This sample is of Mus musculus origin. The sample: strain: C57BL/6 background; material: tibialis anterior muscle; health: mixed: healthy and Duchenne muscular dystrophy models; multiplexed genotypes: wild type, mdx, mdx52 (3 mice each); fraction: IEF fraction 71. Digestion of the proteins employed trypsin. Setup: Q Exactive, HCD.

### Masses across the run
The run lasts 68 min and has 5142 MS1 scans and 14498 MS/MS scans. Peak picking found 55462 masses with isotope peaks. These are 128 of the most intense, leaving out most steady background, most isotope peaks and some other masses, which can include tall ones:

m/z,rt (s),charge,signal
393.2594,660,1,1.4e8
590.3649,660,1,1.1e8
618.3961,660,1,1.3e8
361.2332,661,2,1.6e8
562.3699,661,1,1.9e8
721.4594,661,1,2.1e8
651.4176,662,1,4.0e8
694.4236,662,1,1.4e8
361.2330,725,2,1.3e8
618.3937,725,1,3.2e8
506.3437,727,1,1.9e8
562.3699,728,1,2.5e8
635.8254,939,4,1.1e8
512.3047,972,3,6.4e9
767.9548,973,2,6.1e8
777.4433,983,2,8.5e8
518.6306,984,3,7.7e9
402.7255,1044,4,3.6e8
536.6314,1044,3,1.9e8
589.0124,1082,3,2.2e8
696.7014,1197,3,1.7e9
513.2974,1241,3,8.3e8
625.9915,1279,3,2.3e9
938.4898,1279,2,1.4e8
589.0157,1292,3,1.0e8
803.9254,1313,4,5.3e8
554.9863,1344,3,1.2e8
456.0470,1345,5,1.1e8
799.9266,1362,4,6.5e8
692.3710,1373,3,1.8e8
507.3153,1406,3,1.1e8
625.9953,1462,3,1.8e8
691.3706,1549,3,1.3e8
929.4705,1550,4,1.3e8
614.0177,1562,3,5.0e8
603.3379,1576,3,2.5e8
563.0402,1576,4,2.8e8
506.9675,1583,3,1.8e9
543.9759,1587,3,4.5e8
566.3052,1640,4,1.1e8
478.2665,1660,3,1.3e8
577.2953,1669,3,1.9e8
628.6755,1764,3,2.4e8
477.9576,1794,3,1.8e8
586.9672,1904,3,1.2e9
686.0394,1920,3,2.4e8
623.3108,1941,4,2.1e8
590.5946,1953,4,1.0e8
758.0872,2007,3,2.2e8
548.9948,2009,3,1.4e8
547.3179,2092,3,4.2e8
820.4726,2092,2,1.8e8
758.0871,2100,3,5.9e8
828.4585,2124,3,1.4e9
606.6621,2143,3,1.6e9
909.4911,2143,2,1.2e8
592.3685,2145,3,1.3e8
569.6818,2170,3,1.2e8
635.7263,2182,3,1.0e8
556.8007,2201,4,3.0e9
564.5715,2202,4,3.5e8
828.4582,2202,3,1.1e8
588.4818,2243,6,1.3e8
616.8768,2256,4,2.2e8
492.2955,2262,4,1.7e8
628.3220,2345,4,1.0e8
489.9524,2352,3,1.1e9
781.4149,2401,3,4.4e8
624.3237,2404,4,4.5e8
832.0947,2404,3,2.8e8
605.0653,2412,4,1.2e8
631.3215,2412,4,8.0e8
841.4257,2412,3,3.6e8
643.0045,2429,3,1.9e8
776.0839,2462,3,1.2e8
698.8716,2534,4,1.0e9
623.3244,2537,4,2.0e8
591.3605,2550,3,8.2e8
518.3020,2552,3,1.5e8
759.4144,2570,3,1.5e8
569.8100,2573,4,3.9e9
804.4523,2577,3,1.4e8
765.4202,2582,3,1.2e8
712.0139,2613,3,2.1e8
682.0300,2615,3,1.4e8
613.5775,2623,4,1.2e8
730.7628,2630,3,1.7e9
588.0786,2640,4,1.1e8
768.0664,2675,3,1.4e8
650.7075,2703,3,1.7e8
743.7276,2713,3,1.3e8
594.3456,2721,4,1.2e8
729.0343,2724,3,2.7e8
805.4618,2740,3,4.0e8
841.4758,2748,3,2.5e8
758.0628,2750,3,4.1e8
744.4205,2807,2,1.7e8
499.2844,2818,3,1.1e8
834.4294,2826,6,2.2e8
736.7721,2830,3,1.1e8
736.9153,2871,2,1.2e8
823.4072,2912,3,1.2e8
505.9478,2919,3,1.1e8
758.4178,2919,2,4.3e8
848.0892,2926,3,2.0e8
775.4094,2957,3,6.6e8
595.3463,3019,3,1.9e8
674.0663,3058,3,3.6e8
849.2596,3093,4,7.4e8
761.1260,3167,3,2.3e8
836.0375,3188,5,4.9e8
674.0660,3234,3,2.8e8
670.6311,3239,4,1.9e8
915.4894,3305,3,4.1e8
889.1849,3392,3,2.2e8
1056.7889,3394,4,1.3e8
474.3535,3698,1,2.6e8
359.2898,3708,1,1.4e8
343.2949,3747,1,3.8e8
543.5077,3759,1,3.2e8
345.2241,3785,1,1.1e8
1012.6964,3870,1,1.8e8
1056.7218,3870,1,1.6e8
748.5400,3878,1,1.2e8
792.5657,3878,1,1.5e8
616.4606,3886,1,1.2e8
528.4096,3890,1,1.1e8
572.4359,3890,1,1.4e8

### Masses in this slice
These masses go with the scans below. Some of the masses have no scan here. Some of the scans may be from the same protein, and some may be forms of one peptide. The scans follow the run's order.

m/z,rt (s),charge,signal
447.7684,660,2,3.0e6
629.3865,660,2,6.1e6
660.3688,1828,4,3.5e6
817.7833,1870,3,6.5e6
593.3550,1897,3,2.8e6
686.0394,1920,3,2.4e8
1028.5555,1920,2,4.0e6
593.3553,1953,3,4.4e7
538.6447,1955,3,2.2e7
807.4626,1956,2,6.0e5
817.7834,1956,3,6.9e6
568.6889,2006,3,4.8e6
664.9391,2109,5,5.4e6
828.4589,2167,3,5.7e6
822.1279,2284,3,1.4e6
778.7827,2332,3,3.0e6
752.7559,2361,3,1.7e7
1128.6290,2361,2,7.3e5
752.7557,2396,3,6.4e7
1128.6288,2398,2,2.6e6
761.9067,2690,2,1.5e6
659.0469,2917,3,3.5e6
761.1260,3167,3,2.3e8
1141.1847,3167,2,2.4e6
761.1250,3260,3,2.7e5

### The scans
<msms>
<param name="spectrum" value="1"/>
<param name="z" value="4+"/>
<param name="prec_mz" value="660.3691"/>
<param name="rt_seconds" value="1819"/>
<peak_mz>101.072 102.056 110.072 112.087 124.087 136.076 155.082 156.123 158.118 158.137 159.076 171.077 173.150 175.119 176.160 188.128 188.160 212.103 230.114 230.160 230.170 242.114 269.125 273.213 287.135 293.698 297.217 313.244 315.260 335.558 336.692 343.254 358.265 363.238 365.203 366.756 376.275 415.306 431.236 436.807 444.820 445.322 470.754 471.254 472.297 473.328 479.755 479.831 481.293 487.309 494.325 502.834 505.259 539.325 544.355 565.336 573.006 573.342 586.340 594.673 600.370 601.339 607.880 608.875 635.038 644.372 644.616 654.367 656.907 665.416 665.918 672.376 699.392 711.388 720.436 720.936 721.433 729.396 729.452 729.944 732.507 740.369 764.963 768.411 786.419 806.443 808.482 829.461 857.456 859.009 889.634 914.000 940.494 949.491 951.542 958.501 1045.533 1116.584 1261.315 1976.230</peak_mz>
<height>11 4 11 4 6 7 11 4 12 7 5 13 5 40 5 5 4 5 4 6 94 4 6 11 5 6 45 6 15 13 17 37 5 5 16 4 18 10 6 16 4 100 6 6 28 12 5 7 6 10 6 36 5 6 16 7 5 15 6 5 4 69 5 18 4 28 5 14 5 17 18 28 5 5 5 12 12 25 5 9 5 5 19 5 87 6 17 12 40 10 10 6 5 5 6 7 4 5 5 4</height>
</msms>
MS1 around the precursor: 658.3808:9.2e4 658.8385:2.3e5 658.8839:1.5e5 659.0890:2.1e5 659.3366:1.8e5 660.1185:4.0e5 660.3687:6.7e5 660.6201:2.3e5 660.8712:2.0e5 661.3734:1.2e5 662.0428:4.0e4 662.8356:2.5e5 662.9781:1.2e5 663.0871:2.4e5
Labelled peaks: 175.12: y1 +R | 889.63: y3 +K[TMT6plex]K[TMT6plex] | 445.32: y3^2+ | 297.22: y3^3+ | 502.83: y4^2+ +N[Deamidated] | 335.56: y4^3+ | 343.25: b1 +[TMT6plex]-L | 472.30: b2 +E | 601.34: b3 +E | 672.38: b4 +A | 729.40: b5 +G | 786.42: b6 +G | 857.46: b7 +A | 958.50: b8 +T | 1045.53: b9 +S | 436.81: y3-17^2+ | 494.33: y4-17^2+ | 654.37: b4-18 | 711.39: b5-18 | 768.41: b6-18 | 940.49: b8-18 | 315.26: a1 | 573.34: a3 | 829.46: a7 | 159.08: internal-SA | 212.10: internal-GAT-18 | 230.11: internal-GAT | 269.13: internal-SAQ-18 | 287.14: internal-SAQ | 101.07: immonium Q | 102.06: immonium E | 112.09: immonium R-17 | 230.17: tag ion
Best hit: [TMT6plex]-LEEAGGATSAQIEM[Oxidation]N[Deamidated]K[TMT6plex]K[TMT6plex]R via the M+1 peak
Assignment confidence: 90%
Protein: Myosin-4 (Myh4, Q5SX39) (or a close relative)

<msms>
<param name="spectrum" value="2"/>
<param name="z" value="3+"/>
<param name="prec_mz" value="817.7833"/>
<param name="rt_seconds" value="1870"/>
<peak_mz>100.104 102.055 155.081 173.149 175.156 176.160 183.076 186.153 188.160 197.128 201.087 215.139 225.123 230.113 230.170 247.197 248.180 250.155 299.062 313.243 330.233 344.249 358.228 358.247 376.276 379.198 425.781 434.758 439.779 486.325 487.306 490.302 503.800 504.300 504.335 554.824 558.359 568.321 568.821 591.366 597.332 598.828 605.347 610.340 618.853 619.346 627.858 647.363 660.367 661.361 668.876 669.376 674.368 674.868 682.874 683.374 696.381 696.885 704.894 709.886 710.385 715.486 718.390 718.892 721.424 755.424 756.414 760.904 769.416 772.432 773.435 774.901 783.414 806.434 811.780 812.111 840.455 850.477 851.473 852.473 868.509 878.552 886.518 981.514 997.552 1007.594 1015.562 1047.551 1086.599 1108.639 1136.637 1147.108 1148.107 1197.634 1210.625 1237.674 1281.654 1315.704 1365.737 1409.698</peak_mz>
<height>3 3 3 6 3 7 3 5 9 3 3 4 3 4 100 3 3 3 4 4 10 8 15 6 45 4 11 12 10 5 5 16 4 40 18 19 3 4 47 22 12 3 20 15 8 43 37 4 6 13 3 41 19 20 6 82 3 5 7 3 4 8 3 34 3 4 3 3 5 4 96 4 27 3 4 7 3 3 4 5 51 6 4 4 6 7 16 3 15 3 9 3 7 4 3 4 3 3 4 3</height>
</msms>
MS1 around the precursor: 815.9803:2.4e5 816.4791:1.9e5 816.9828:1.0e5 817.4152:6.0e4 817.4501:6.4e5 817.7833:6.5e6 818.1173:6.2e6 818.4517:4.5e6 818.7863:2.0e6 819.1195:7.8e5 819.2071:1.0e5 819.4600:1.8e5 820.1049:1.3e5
Labelled peaks: 376.28: y1 +K[TMT6plex] | 504.34: y2 +Q | 591.37: y3 +S | 773.44: y5 +E[Dehydrated]A | 886.52: y6 +L | 1015.56: y7 +E | 1086.60: y8 +A | 1315.70: y10 +TQ | 1047.55: y14^2+ | 358.23: b1 +[TMT6plex]-Q | 715.49: b2 +K[TMT6plex] | 358.25: b2^2+ | 878.55: b3 +Y | 439.78: b3^2+ | 1007.59: b4 +E | 504.30: b4^2+ | 1136.64: b5 +E | 568.82: b5^2+ | 1237.67: b6 +T | 619.35: b6^2+ | 1365.74: b7 +Q | 683.37: b7^2+ | 718.89: b8^2+ +A | 783.41: b9^2+ +E | 486.33: y2-18 | 487.31: y2-17 | 755.42: y5-18 | 756.41: y5-17 | 868.51: y6-18 | 434.76: y6-18^2+ | 997.55: y7-18 | 1197.63: y9-17 | 598.83: y9-18^2+ | 610.34: b6-18^2+ | 674.37: b7-18^2+ | 709.89: b8-18^2+ | 710.39: b8-17^2+ | 774.90: b9-17^2+ | 330.23: a1 | 1108.64: a5 | 811.78: p-18^3+ | 812.11: p-17^3+ | 155.08: internal-E[Dehydrated]A-28 | 183.08: internal-E[Dehydrated]A | 197.13: internal-LE[Dehydrated]-28 | 201.09: internal-AE | 225.12: internal-LE[Dehydrated] | 230.11: internal-TQ | 102.06: immonium E | 230.17: tag ion | 674.87: b7-18^2+ 13C
Best hit: [TMT6plex]-QK[TMT6plex]YEETQAELE[Dehydrated]ASQK[TMT6plex]
Assignment confidence: 85%
Protein: Myosin-4 (Myh4, Q5SX39)

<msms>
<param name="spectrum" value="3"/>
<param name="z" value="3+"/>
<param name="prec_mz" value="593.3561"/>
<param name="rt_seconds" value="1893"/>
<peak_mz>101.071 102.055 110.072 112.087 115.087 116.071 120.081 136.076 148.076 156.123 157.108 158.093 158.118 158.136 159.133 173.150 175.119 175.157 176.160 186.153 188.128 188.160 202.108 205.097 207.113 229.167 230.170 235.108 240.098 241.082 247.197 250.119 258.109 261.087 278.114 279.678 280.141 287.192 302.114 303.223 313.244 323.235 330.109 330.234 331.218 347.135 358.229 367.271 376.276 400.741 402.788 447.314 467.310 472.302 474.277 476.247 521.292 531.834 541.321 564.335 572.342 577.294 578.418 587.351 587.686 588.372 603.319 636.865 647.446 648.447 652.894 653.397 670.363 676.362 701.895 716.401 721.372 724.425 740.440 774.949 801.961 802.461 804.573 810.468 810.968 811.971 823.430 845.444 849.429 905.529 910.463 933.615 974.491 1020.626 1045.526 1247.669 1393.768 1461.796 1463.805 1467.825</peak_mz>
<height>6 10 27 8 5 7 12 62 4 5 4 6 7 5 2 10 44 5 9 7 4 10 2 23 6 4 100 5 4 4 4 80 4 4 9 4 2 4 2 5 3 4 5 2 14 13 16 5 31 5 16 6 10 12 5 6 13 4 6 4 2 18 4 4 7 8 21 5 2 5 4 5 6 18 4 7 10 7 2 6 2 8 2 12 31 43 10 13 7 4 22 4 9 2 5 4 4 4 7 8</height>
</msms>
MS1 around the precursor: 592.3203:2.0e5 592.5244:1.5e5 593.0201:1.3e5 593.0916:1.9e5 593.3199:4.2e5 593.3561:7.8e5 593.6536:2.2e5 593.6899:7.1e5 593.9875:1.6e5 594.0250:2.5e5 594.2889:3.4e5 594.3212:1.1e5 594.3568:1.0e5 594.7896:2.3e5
Labelled peaks: none
Best hit: no confident match

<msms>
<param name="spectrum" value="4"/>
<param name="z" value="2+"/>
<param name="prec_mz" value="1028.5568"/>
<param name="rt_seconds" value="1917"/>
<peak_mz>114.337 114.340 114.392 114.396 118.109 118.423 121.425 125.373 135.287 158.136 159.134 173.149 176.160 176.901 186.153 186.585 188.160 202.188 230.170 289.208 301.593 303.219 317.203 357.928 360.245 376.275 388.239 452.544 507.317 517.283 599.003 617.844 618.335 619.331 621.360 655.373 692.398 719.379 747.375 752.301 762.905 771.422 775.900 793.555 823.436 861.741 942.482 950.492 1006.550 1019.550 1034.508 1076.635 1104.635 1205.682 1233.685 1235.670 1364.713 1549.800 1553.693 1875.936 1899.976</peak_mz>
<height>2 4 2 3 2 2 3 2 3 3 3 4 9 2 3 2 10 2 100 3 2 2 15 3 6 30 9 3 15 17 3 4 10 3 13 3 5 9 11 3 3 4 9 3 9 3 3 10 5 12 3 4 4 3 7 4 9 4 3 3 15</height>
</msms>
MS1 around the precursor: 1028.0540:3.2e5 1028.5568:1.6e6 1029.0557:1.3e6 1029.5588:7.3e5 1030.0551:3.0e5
Labelled peaks: 376.28: y1 +K[TMT6plex] | 507.32: y2 +M | 621.36: y3 +N | 692.40: y4 +A | 823.44: y5 +M | 655.37: y7^2+ +K[TMT6plex]E | 317.20: b1 +[TMT6plex]-S | 388.24: b2 +A | 517.28: b3 +E | 618.34: b4 +T | 747.38: b5 +E | 1104.64: b6 +K[TMT6plex] | 1233.69: b7 +E | 1364.71: b8 +M | 1549.80: b10 +AN | 289.21: a1 | 360.25: a2 | 719.38: a5 | 1076.64: a6 | 1205.68: a7 | 1019.55: p-18^2+ | 230.17: tag ion
Best hit: [TMT6plex]-SAETEK[TMT6plex]EMANMK[TMT6plex]
Assignment confidence: 99%
Protein: Myosin-4 (Myh4, Q5SX39) (or a close relative)

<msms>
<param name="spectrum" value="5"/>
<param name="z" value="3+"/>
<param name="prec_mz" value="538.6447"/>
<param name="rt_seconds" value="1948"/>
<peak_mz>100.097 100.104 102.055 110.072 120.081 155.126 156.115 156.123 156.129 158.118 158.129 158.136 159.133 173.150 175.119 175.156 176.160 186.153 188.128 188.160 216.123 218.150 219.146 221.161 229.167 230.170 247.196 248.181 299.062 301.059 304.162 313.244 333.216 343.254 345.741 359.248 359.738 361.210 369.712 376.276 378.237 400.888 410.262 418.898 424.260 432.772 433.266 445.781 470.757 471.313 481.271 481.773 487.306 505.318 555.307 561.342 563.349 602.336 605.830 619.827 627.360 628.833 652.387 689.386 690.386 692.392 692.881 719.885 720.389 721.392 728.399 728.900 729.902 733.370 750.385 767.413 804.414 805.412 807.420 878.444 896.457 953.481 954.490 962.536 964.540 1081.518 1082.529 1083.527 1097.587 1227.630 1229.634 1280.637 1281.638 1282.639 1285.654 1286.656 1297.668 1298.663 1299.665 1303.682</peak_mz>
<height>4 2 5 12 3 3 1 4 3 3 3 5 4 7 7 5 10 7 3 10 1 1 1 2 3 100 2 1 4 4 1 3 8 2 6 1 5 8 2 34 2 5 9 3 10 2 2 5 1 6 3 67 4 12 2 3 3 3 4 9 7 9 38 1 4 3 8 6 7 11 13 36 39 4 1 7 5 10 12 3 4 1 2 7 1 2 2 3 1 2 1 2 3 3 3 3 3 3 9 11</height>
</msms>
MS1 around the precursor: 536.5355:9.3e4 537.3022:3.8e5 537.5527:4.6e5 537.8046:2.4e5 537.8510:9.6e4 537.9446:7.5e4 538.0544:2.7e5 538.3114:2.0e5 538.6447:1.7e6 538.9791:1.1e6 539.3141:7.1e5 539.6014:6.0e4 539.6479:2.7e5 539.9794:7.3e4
Labelled peaks: 376.28: y1 +K[TMT6plex] | 505.32: y2 +E | 652.39: y3 +F | 767.41: y4 +D | 896.46: y5 +E | 627.36: y6^2+ +K[TMT6plex] | 361.21: b1 +[TMT6plex]-M | 359.74: b2^2+ +K[TMT6plex] | 424.26: b3^2+ +E | 962.54: b4 +D | 481.77: b4^2+ | 555.31: b5^2+ +F | 619.83: b6^2+ +E | 359.25: y1-17 | 487.31: y2-18 | 750.39: y4-17 | 878.44: y5-18 | 333.22: a1 | 602.34: internal-K[TMT6plex]ED | 102.06: immonium E | 120.08: immonium F | 230.17: tag ion
Best hit: [TMT6plex]-MK[TMT6plex]EDFEK[TMT6plex]
Assignment confidence: 99%
Protein: Myosin-4 (Myh4, Q5SX39)

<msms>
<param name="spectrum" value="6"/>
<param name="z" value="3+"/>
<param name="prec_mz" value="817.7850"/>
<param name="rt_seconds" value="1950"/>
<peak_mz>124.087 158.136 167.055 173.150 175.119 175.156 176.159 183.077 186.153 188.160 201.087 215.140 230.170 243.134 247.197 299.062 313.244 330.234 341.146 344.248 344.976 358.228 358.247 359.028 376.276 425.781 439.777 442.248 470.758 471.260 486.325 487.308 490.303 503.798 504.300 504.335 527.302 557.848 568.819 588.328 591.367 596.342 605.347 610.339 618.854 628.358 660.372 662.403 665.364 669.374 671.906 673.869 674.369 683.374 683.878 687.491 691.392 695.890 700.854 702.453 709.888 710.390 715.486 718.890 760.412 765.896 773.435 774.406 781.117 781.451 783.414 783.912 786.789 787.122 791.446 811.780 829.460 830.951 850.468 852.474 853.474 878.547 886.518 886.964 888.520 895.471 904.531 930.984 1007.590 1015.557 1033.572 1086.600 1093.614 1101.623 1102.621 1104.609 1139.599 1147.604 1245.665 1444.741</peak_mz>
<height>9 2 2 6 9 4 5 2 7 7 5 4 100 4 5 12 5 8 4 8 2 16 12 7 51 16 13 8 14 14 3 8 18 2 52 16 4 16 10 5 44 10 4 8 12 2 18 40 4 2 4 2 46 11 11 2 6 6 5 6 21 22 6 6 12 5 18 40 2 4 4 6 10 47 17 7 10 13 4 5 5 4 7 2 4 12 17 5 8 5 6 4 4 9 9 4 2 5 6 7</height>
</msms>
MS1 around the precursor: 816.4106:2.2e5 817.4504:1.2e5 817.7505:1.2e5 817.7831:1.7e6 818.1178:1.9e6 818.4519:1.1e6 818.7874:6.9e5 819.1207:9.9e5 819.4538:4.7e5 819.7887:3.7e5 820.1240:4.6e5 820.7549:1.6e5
Same precursor as scan 2. A modification may sit on another residue here, which would move the fragments between the two sites. Recurring here: scan 2's b3, b3^2+, b4, b4^2+, b5^2+, y1, y2 and y3.
Labelled peaks: 376.28: y1 +K[TMT6plex] | 504.34: y2 +Q | 591.37: y3 +S | 662.40: y4 +A | 791.45: y5 +E | 904.53: y6 +L | 1033.57: y7 +E | 1104.61: y8 +A | 1444.74: y11 +ET[Dehydrated]Q | 358.23: b1 +[TMT6plex]-Q | 715.49: b2 +K[TMT6plex] | 358.25: b2^2+ | 878.55: b3 +Y | 439.78: b3^2+ | 1007.59: b4 +E | 504.30: b4^2+ | 568.82: b5^2+ +E | 610.34: b6^2+ +T[Dehydrated] | 674.37: b7^2+ +Q | 709.89: b8^2+ +A | 774.41: b9^2+ +E | 830.95: b10^2+ +L | 895.47: b11^2+ +E | 930.98: b12^2+ +A | 486.33: y2-18 | 487.31: y2-17 | 773.44: y5-18 | 886.52: y6-18 | 1015.56: y7-18 | 1086.60: y8-18 | 665.36: b7-18^2+ | 765.90: b9-17^2+ | 886.96: b11-17^2+ | 330.23: a1 | 687.49: a2 | 811.78: p-18^3+ | 183.08: internal-AE-18 | 201.09: internal-AE | 215.14: internal-EL-28 | 243.13: internal-EL | 341.15: internal-ET[Dehydrated]Q | 230.17: tag ion | 710.39: b8^2+ 13C
Best hit: [TMT6plex]-QK[TMT6plex]YEET[Dehydrated]QAELEASQK[TMT6plex]
Assignment confidence: 85%
Competing matches: [TMT6plex]-QK[TMT6plex]YEE[Dehydrated]TQAELEASQK[TMT6plex] (confidence 5%)
Protein: Myosin-4 (Myh4, Q5SX39)

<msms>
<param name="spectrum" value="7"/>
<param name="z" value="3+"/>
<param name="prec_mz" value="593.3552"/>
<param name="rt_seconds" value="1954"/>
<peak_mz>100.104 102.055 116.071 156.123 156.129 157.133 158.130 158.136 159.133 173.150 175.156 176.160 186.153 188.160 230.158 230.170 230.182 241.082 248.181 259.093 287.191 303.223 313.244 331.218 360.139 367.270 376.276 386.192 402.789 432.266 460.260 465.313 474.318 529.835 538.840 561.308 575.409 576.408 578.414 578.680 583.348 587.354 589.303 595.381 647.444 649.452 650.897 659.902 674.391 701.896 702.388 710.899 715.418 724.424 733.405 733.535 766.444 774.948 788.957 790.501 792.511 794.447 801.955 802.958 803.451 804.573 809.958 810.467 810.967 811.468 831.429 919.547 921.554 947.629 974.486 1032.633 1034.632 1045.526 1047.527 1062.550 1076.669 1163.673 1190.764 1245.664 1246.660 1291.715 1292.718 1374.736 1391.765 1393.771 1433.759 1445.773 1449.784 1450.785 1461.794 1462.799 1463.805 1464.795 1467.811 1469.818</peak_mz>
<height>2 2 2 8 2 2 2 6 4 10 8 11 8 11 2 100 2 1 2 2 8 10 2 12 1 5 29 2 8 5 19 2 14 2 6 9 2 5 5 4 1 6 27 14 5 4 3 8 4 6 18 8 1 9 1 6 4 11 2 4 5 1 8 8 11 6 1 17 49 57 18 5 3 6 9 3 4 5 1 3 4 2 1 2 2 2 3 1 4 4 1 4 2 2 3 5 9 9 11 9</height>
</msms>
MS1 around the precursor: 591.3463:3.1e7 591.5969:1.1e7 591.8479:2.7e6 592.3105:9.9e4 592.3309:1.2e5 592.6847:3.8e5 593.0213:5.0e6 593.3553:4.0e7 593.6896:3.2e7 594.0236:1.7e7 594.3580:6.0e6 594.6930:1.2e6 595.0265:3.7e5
Labelled peaks: none
Best hit: no peptide assigned

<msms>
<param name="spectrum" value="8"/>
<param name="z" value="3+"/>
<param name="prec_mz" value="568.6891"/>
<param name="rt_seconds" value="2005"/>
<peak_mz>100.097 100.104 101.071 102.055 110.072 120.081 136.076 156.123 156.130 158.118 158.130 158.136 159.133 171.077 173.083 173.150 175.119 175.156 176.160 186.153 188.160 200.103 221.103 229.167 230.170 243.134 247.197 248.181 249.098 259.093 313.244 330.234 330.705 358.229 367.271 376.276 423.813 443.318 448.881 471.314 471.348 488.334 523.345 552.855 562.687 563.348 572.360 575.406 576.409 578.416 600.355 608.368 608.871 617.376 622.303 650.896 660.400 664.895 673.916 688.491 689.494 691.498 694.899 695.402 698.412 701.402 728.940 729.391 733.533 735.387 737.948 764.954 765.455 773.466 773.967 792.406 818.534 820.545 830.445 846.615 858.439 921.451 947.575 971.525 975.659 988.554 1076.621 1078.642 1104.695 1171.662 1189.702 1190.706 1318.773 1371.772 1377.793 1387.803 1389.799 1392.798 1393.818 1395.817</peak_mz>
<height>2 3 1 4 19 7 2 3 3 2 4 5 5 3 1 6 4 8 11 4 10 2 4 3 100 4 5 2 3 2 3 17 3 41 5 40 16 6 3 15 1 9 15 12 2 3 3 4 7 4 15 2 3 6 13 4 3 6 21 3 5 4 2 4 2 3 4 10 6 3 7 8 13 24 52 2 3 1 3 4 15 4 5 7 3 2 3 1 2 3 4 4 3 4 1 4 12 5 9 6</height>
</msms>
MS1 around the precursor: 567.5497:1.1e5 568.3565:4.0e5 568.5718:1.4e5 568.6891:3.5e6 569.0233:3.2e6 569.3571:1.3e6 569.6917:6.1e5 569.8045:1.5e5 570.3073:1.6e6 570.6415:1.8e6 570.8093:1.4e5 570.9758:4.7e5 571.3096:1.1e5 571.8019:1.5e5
Labelled peaks: 376.28: y1 +K[TMT6plex] | 846.62: y3 +K[TMT6plex]L | 423.81: y3^2+ | 975.66: y4 +E | 488.33: y4^2+ | 1104.70: y5 +E | 552.86: y5^2+ | 673.92: y7^2+ +Q[Deamidated]L | 358.23: b1 +[TMT6plex]-Q | 600.36: b3 +Q[Deamidated]L | 729.39: b4 +E | 858.44: b5 +E | 664.90: b7^2+ +K[TMT6plex]L | 471.35: y2-18 | 330.23: a1 | 572.36: a3 | 701.40: a4 | 830.45: a5 | 562.69: p-18^3+ | 101.07: immonium Q | 102.06: immonium E | 230.17: tag ion
Best hit: [TMT6plex]-QQ[Deamidated]LEEK[TMT6plex]LK[TMT6plex]
Assignment confidence: 50%
Competing matches: [TMT6plex]-QLQ[Deamidated]EEK[TMT6plex]LK[TMT6plex] (confidence 30%); [TMT6plex]-QQ[Deamidated]LEELK[TMT6plex]K[TMT6plex] (confidence 15%)
Protein: a variant or close relative of Myosin-4 (Myh4, Q5SX39), if the peptide is right

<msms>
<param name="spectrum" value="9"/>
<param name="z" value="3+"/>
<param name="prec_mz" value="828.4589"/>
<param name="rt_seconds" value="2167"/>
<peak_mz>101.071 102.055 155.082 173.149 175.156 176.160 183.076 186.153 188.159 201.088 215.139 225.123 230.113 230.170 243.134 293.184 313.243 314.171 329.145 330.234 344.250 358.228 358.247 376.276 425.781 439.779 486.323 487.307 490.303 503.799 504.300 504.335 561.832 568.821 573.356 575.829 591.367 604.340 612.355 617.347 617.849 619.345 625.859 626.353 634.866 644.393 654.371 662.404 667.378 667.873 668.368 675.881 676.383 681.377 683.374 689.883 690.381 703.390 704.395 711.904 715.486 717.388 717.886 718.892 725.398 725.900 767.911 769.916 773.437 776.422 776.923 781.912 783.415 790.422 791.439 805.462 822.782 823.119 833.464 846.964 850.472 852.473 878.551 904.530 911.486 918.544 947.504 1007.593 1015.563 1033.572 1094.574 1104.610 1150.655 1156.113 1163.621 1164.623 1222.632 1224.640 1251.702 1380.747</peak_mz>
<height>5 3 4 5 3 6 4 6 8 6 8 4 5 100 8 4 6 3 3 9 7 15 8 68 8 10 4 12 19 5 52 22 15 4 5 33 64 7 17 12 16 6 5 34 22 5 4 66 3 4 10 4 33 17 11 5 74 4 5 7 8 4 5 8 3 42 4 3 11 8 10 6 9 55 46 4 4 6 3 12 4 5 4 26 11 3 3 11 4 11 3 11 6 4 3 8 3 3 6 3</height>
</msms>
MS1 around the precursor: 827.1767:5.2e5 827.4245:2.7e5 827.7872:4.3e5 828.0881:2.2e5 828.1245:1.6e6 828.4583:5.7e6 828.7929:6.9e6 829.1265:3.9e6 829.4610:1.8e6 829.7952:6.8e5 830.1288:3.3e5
Compared with scan 6, the neutral mass is about 32.02 Da heavier. Recurring here: scan 6's y1, y2, y3, y4, y5, y6, y7 and y8. Moved by the same mass, divided by the ion's charge: that scan's b6^2+ to 626.35, b7^2+ to 690.38, b8^2+ to 725.90, b9^2+ to 790.42, b10^2+ to 846.96.
Labelled peaks: 376.28: y1 +K[TMT6plex] | 504.34: y2 +Q | 591.37: y3 +S | 662.40: y4 +A | 791.44: y5 +E | 904.53: y6 +L | 1033.57: y7 +E | 1104.61: y8 +A | 358.23: b1 +[TMT6plex]-Q | 715.49: b2 +K[TMT6plex] | 358.25: b2^2+ | 878.55: b3 +Y | 439.78: b3^2+ | 1007.59: b4 +E | 504.30: b4^2+ | 1150.66: b5 +E[Methyl] | 575.83: b5^2+ | 1251.70: b6 +T | 626.35: b6^2+ | 690.38: b7^2+ +Q | 725.90: b8^2+ +A | 790.42: b9^2+ +E | 846.96: b10^2+ +L | 911.49: b11^2+ +E | 486.32: y2-18 | 487.31: y2-17 | 573.36: y3-18 | 644.39: y4-18 | 773.44: y5-18 | 1015.56: y7-18 | 617.35: b6-18^2+ | 681.38: b7-18^2+ | 717.39: b8-17^2+ | 781.91: b9-17^2+ | 330.23: a1 | 822.78: p-17^3+ | 183.08: internal-AE-18 | 201.09: internal-AE | 215.14: internal-EL-28 | 225.12: internal-EL-18 | 230.11: internal-TQ | 243.13: internal-EL | 314.17: internal-AEL | 329.15: internal-QAE | 101.07: immonium Q | 102.06: immonium E | 230.17: tag ion | 617.85: b6-18^2+ 13C | 717.89: b8-17^2+ 13C | 823.12: p-17^3+ 13C
Best hit: [TMT6plex]-QK[TMT6plex]YEE[Methyl]TQAELEASQK[TMT6plex]
Assignment confidence: 90%
Protein: Myosin-4 (Myh4, Q5SX39)

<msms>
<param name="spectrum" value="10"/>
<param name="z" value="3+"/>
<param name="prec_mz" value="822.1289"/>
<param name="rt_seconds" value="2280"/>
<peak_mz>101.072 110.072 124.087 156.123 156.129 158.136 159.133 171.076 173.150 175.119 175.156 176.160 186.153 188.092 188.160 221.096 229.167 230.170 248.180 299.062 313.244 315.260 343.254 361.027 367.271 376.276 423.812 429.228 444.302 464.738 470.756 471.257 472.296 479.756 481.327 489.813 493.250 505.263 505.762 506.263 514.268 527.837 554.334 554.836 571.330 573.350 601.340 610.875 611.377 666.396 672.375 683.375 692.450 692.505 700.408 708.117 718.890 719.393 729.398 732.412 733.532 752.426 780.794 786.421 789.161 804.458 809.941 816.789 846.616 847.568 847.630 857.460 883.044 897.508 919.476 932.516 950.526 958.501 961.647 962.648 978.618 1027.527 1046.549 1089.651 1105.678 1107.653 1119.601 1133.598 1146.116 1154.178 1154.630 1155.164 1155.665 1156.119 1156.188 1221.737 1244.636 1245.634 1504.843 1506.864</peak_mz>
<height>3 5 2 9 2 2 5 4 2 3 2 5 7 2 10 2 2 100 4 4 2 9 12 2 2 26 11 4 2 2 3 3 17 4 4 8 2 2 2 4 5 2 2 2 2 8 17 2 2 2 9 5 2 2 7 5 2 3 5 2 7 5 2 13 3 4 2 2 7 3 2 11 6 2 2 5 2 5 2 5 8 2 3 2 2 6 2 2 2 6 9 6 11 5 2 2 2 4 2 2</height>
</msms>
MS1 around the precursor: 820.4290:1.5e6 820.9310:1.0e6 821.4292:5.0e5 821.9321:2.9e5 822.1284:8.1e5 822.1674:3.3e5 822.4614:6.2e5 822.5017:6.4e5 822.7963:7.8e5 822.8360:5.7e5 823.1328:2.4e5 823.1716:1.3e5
Labelled peaks: 376.28: y1 +K[TMT6plex] | 733.53: y2 +K[TMT6plex] | 367.27: y2^2+ | 847.57: y3 +N | 978.62: y4 +M | 489.81: y4^2+ | 1107.65: y5 +E | 554.33: y5^2+ | 610.88: y6^2+ +I | 1506.86: y9 +SAQ | 804.46: y10^2+ +T | 932.52: y14^2+ | 343.25: b1 +[TMT6plex]-L | 472.30: b2 +E | 601.34: b3 +E | 672.38: b4 +A | 729.40: b5 +G | 786.42: b6 +G | 857.46: b7 +A | 958.50: b8 +T | 1244.64: b11 +SAQ | 1089.65: y5-18 | 666.40: y7-17^2+ | 1027.53: b9-18 | 315.26: a1 | 444.30: a2 | 573.35: a3 | 101.07: immonium Q | 230.17: tag ion | 554.84: y5^2+ 13C | 611.38: y6^2+ 13C
Best hit: [TMT6plex]-LEEAGGATSAQIEMNK[TMT6plex]K[TMT6plex]
Assignment confidence: 99%
Protein: Myosin-4 (Myh4, Q5SX39) (or a close relative)

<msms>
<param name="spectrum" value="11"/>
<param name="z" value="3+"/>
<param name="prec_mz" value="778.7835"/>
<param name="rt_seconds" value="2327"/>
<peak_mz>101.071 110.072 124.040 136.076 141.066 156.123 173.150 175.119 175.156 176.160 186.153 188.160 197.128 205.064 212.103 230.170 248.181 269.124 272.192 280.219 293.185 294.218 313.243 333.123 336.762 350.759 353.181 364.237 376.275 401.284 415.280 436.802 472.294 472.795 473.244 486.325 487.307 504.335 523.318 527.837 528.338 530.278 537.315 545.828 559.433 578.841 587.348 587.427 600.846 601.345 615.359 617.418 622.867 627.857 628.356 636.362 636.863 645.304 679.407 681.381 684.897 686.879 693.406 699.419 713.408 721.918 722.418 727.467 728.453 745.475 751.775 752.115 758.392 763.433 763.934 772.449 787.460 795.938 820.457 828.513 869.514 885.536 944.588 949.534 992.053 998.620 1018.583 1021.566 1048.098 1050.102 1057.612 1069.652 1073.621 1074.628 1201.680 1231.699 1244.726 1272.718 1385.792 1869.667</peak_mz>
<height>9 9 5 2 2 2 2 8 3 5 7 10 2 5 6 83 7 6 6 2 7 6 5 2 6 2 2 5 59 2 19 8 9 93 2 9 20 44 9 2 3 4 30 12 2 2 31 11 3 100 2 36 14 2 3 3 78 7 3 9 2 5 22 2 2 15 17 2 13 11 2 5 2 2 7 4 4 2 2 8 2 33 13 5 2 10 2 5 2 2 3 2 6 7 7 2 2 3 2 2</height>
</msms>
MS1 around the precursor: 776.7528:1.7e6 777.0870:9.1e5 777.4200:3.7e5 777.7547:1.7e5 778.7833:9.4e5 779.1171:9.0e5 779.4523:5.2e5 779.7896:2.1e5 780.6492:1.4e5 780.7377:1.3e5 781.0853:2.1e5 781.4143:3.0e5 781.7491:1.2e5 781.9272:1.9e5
Labelled peaks: 376.28: y1 +K[TMT6plex] | 504.34: y2 +Q | 617.42: y3 +L | 745.48: y4 +Q | 949.53: y6 +GM[Oxidation] | 587.43: b1 +[TMT6plex]-K[TMT6plex] | 294.22: b1^2+ | 350.76: b2^2+ +I | 415.28: b3^2+ +E | 944.59: b4 +D | 472.80: b4^2+ | 1073.62: b5 +E | 537.32: b5^2+ | 1201.68: b6 +Q | 601.35: b6^2+ | 1272.72: b7 +A | 636.86: b7^2+ | 1385.79: b8 +L | 693.41: b8^2+ | 721.92: b9^2+ +G | 486.33: y2-18 | 487.31: y2-17 | 727.47: y4-18 | 728.45: y4-17 | 828.51: y5-64 | 885.54: y6-64 | 998.62: y7-64 | 1069.65: y8-64 | 686.88: y10-18^2+ | 627.86: b7-18^2+ | 628.36: b7-17^2+ | 684.90: b8-17^2+ | 713.41: b9-17^2+ | 559.43: a1 | 1244.73: a7 | 205.06: internal-GM[Oxidation] | 333.12: internal-GM[Oxidation]Q | 101.07: immonium Q | 230.17: tag ion | 722.42: b9^2+ 13C | 1074.63: b5 13C
Best hit: [TMT6plex]-K[TMT6plex]IEDEQALGM[Oxidation]QLQK[TMT6plex]
Assignment confidence: 99%
Protein: Myosin-4 (Myh4, Q5SX39) (or a close relative)

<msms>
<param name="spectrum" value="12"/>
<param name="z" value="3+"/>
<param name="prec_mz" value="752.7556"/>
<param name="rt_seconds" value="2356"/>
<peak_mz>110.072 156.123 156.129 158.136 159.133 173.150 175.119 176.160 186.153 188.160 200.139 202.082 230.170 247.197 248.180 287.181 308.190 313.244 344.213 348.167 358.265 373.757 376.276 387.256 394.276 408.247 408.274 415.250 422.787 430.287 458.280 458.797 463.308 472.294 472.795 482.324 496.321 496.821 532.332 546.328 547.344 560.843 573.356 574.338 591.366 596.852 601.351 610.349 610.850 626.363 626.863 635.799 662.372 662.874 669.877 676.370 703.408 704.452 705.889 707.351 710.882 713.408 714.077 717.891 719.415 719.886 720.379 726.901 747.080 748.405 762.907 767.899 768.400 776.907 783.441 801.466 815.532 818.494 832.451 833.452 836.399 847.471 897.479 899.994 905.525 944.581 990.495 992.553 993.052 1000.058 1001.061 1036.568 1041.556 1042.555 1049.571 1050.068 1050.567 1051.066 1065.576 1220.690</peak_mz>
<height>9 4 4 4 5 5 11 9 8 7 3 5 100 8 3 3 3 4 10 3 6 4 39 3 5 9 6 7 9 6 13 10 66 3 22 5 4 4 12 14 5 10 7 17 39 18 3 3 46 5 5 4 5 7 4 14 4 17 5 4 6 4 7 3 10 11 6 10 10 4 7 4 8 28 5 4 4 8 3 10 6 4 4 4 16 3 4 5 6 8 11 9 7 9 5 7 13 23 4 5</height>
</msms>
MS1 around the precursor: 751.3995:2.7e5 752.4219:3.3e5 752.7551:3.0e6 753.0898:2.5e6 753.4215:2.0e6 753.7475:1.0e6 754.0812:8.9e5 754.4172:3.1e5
Labelled peaks: 376.28: y1 +K[TMT6plex] | 463.31: y2 +S | 591.37: y3 +Q | 704.45: y4 +L | 818.49: y5 +N | 905.53: y6 +S | 1036.57: y7 +M | 899.99: y11^2+ | 458.28: b1 +[TMT6plex]-K[Succinyl] | 815.53: b2 +K[TMT6plex] | 408.27: b2^2+ | 944.58: b3 +E | 472.80: b3^2+ | 546.33: b4^2+ +F | 1220.69: b5 +E | 610.85: b5^2+ | 676.37: b6^2+ +M | 719.89: b7^2+ +S | 776.91: b8^2+ +N | 833.45: b9^2+ +L | 897.48: b10^2+ +Q | 358.27: y1-18 | 573.36: y3-18 | 574.34: y3-17 | 287.18: y3-18^2+ | 344.21: y4-17^2+ | 801.47: y5-17 | 710.88: b7-18^2+ | 767.90: b8-18^2+ | 768.40: b8-17^2+ | 430.29: a1 | 747.08: p-17^3+ | 202.08: internal-SN | 230.17: tag ion
Best hit: [TMT6plex]-K[Succinyl]K[TMT6plex]EFEMSNLQSK[TMT6plex]
Assignment confidence: 90%
Protein: Myosin-4 (Myh4, Q5SX39) (or a close relative)

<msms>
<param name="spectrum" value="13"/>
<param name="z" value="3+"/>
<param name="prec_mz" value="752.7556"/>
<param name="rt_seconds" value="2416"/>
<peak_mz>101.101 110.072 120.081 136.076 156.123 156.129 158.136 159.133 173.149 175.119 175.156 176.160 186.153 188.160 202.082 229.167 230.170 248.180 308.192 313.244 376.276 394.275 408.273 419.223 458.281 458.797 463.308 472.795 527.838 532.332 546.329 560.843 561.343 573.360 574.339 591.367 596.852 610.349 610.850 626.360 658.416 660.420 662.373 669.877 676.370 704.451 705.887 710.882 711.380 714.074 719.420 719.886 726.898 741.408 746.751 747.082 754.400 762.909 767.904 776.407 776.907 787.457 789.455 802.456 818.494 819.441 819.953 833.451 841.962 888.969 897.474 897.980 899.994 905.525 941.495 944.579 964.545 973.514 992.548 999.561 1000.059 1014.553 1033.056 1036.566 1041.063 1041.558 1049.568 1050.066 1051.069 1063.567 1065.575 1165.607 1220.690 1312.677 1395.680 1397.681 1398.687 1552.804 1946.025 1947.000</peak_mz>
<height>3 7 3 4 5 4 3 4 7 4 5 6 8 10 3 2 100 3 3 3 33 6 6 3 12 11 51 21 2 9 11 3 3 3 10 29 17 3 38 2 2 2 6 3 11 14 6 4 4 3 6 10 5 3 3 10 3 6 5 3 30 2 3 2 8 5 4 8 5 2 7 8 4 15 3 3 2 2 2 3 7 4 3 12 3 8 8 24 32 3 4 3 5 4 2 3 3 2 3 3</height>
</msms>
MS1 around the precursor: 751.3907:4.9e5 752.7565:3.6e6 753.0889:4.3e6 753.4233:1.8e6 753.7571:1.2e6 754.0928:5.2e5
The same precursor as scan 12. The peaks in common include scan 12's y1, y2, y3, y4, y5, y6, y7 and y11^2+.
Labelled peaks: 376.28: y1 +K[TMT6plex] | 463.31: y2 +S | 591.37: y3 +Q | 704.45: y4 +L | 818.49: y5 +N | 905.53: y6 +S | 1036.57: y7 +M | 1165.61: y8 +E | 1312.68: y9 +F | 899.99: y11^2+ +K[TMT6plex]E | 458.28: b1 +[TMT6plex]-K[Succinyl] | 408.27: b2^2+ +K[TMT6plex] | 944.58: b3 +E | 472.80: b3^2+ | 546.33: b4^2+ +F | 1220.69: b5 +E | 610.85: b5^2+ | 676.37: b6^2+ +M | 719.89: b7^2+ +S | 1552.80: b8 +N | 776.91: b8^2+ | 833.45: b9^2+ +L | 897.47: b10^2+ +Q | 573.36: y3-18 | 574.34: y3-17 | 710.88: b7-18^2+ | 767.90: b8-18^2+ | 888.97: b10-17^2+ | 746.75: p-18^3+ | 747.08: p-17^3+ | 202.08: internal-SN | 120.08: immonium F | 230.17: tag ion | 711.38: b7-18^2+ 13C | 897.98: b10^2+ 13C
Best hit: [TMT6plex]-K[Succinyl]K[TMT6plex]EFEMSNLQSK[TMT6plex]
Assignment confidence: 90%
Protein: Myosin-4 (Myh4, Q5SX39) (or a close relative)

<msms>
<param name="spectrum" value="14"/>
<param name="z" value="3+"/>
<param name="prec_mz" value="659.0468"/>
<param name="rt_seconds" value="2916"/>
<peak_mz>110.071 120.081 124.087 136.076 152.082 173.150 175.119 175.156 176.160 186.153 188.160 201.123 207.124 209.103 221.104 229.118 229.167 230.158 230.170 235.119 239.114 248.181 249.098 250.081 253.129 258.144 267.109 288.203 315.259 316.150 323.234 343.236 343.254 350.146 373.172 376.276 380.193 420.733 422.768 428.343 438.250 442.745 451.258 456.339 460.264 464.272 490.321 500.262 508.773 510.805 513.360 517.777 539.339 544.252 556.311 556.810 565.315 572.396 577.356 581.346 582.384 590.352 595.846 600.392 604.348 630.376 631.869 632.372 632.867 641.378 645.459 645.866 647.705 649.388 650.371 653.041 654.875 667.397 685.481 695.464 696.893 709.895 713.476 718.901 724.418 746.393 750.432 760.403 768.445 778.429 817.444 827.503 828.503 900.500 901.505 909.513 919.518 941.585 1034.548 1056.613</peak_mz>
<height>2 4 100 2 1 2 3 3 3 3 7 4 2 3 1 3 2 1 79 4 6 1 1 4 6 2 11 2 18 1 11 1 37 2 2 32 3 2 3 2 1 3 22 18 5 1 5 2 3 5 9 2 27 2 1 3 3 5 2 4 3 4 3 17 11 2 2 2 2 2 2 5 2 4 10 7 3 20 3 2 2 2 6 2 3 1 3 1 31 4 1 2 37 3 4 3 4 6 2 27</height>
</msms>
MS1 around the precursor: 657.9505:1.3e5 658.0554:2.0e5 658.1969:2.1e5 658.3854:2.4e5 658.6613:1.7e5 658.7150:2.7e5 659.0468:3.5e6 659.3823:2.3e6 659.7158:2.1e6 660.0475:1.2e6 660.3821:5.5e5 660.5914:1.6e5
Labelled peaks: none
Best hit: no reliable match

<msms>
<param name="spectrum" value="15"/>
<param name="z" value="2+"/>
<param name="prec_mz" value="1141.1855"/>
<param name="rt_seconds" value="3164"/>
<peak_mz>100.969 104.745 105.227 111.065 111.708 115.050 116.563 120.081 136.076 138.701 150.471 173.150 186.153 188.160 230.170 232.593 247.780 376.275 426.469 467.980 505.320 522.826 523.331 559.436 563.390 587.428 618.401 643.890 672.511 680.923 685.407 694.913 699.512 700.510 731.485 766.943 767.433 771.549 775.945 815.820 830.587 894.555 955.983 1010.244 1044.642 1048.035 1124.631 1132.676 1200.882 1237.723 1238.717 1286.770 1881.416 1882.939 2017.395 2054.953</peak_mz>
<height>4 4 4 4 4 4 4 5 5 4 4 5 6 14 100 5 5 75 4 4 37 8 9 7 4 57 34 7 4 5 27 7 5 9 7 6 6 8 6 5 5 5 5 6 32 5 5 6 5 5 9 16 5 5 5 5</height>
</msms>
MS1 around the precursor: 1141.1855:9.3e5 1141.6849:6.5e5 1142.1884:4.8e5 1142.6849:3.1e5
Labelled peaks: 376.28: y1 +K[TMT6plex] | 505.32: y2 +E | 618.40: y3 +L | 731.49: y4 +L | 894.56: y5 +Y | 1124.63: y7 +ET | 1237.72: y8 +I | 587.43: b1 +[TMT6plex]-K[TMT6plex] | 700.51: b2 +L | 771.55: b3 +A | 1044.64: b6 +SAD | 1286.77: b8 +IE | 643.89: b8^2+ | 775.95: b10^2+ +TY | 685.41: b9-18^2+ | 766.94: b10-18^2+ | 767.43: b10-17^2+ | 559.44: a1 | 672.51: a2 | 1132.68: p-17^2+ | 136.08: immonium Y | 230.17: tag ion
Best hit: [TMT6plex]-K[TMT6plex]LASADIETYLLEK[TMT6plex]
Assignment confidence: 99%
Protein: Myosin-4 (Myh4, Q5SX39) (or a close relative)

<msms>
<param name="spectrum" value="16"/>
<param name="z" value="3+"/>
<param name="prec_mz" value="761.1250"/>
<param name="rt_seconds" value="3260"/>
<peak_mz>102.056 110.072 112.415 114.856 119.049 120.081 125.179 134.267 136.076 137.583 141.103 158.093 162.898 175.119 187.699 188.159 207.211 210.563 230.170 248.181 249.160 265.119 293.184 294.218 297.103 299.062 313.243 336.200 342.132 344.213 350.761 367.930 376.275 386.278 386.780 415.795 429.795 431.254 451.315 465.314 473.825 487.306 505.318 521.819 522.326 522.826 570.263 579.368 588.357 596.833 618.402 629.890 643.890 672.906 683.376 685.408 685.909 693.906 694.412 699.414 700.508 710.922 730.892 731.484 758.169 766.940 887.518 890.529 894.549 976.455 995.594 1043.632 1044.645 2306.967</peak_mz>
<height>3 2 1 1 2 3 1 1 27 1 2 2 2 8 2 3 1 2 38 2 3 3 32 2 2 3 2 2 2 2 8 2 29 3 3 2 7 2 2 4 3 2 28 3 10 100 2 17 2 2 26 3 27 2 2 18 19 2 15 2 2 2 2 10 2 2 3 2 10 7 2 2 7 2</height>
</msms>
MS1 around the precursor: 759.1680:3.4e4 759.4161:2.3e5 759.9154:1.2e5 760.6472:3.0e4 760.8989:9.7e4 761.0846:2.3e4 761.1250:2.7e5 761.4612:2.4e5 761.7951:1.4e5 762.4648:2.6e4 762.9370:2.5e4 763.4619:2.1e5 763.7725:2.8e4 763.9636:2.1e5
Same neutral mass as scan 15, at another charge, but 2 min later. Recurring here: that scan's b2, b6, b8^2+, y1, y2, y3, y4 and y5.
Labelled peaks: 376.28: y1 +K[TMT6plex] | 505.32: y2 +E | 618.40: y3 +L | 731.48: y4 +L | 894.55: y5 +Y | 995.59: y6 +T | 294.22: b1^2+ +[TMT6plex]-K[TMT6plex] | 700.51: b2 +L | 350.76: b2^2+ | 386.28: b3^2+ +A | 429.80: b4^2+ +S | 465.31: b5^2+ +A | 1044.65: b6 +D | 522.83: b6^2+ | 579.37: b7^2+ +I | 643.89: b8^2+ +E | 694.41: b9^2+ +T | 487.31: y2-18 | 685.41: b9-18^2+ | 766.94: b10-18^2+ | 265.12: internal-TY | 102.06: immonium E | 136.08: immonium Y | 230.17: tag ion | 685.91: b9-18^2+ 13C
Best hit: [TMT6plex]-K[TMT6plex]LASADIETYLLEK[TMT6plex]
Assignment confidence: 99%
Protein: Myosin-4 (Myh4, Q5SX39) (or a close relative)

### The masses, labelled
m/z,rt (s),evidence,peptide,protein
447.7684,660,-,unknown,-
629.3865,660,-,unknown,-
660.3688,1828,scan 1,[TMT6plex]-LEEAGGATSAQIEM[Oxidation]N[Deamidated]K[TMT6plex]K[TMT6plex]R via the M+1 peak,Myh4 (or a close relative)
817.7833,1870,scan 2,[TMT6plex]-QK[TMT6plex]YEETQAELE[Dehydrated]ASQK[TMT6plex],Myh4
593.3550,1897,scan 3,unknown,-
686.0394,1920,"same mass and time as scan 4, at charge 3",[TMT6plex]-SAETEK[TMT6plex]EMANMK[TMT6plex],Myh4 (or a close relative)
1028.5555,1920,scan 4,[TMT6plex]-SAETEK[TMT6plex]EMANMK[TMT6plex],Myh4 (or a close relative)
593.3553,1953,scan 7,unknown,-
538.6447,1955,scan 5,[TMT6plex]-MK[TMT6plex]EDFEK[TMT6plex],Myh4
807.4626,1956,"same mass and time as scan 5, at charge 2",[TMT6plex]-MK[TMT6plex]EDFEK[TMT6plex],Myh4
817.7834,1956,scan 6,[TMT6plex]-QK[TMT6plex]YEET[Dehydrated]QAELEASQK[TMT6plex] (site uncertain),Myh4
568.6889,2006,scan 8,[TMT6plex]-QQ[Deamidated]LEEK[TMT6plex]LK[TMT6plex] (uncertain),"a variant or close relative of Myh4, if the peptide is right"
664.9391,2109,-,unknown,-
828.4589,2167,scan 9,[TMT6plex]-QK[TMT6plex]YEE[Methyl]TQAELEASQK[TMT6plex],Myh4
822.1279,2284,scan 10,[TMT6plex]-LEEAGGATSAQIEMNK[TMT6plex]K[TMT6plex],Myh4 (or a close relative)
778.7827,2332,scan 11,[TMT6plex]-K[TMT6plex]IEDEQALGM[Oxidation]QLQK[TMT6plex],Myh4 (or a close relative)
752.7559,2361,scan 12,[TMT6plex]-K[Succinyl]K[TMT6plex]EFEMSNLQSK[TMT6plex],Myh4 (or a close relative)
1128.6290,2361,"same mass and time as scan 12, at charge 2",[TMT6plex]-K[Succinyl]K[TMT6plex]EFEMSNLQSK[TMT6plex],Myh4 (or a close relative)
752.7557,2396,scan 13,[TMT6plex]-K[Succinyl]K[TMT6plex]EFEMSNLQSK[TMT6plex],Myh4 (or a close relative)
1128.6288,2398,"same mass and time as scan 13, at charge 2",[TMT6plex]-K[Succinyl]K[TMT6plex]EFEMSNLQSK[TMT6plex],Myh4 (or a close relative)
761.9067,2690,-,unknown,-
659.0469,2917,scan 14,unknown,-
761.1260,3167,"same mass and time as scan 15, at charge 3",[TMT6plex]-K[TMT6plex]LASADIETYLLEK[TMT6plex],Myh4 (or a close relative)
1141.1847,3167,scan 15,[TMT6plex]-K[TMT6plex]LASADIETYLLEK[TMT6plex],Myh4 (or a close relative)
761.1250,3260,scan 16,[TMT6plex]-K[TMT6plex]LASADIETYLLEK[TMT6plex],Myh4 (or a close relative)

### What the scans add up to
- Scans 1, 2, 4, 5, 6, 9, 10, 11, 12, 13, 15 and 16: 8 peptides of Myosin-4 (Myh4, Q5SX39). These scans cover residues 260-273, 846-862, 1086-1110, 1154-1171 and 1462-1476 of its 1939 residues. 6 of the peptides could also come from a close relative. Scan 8 may belong here too.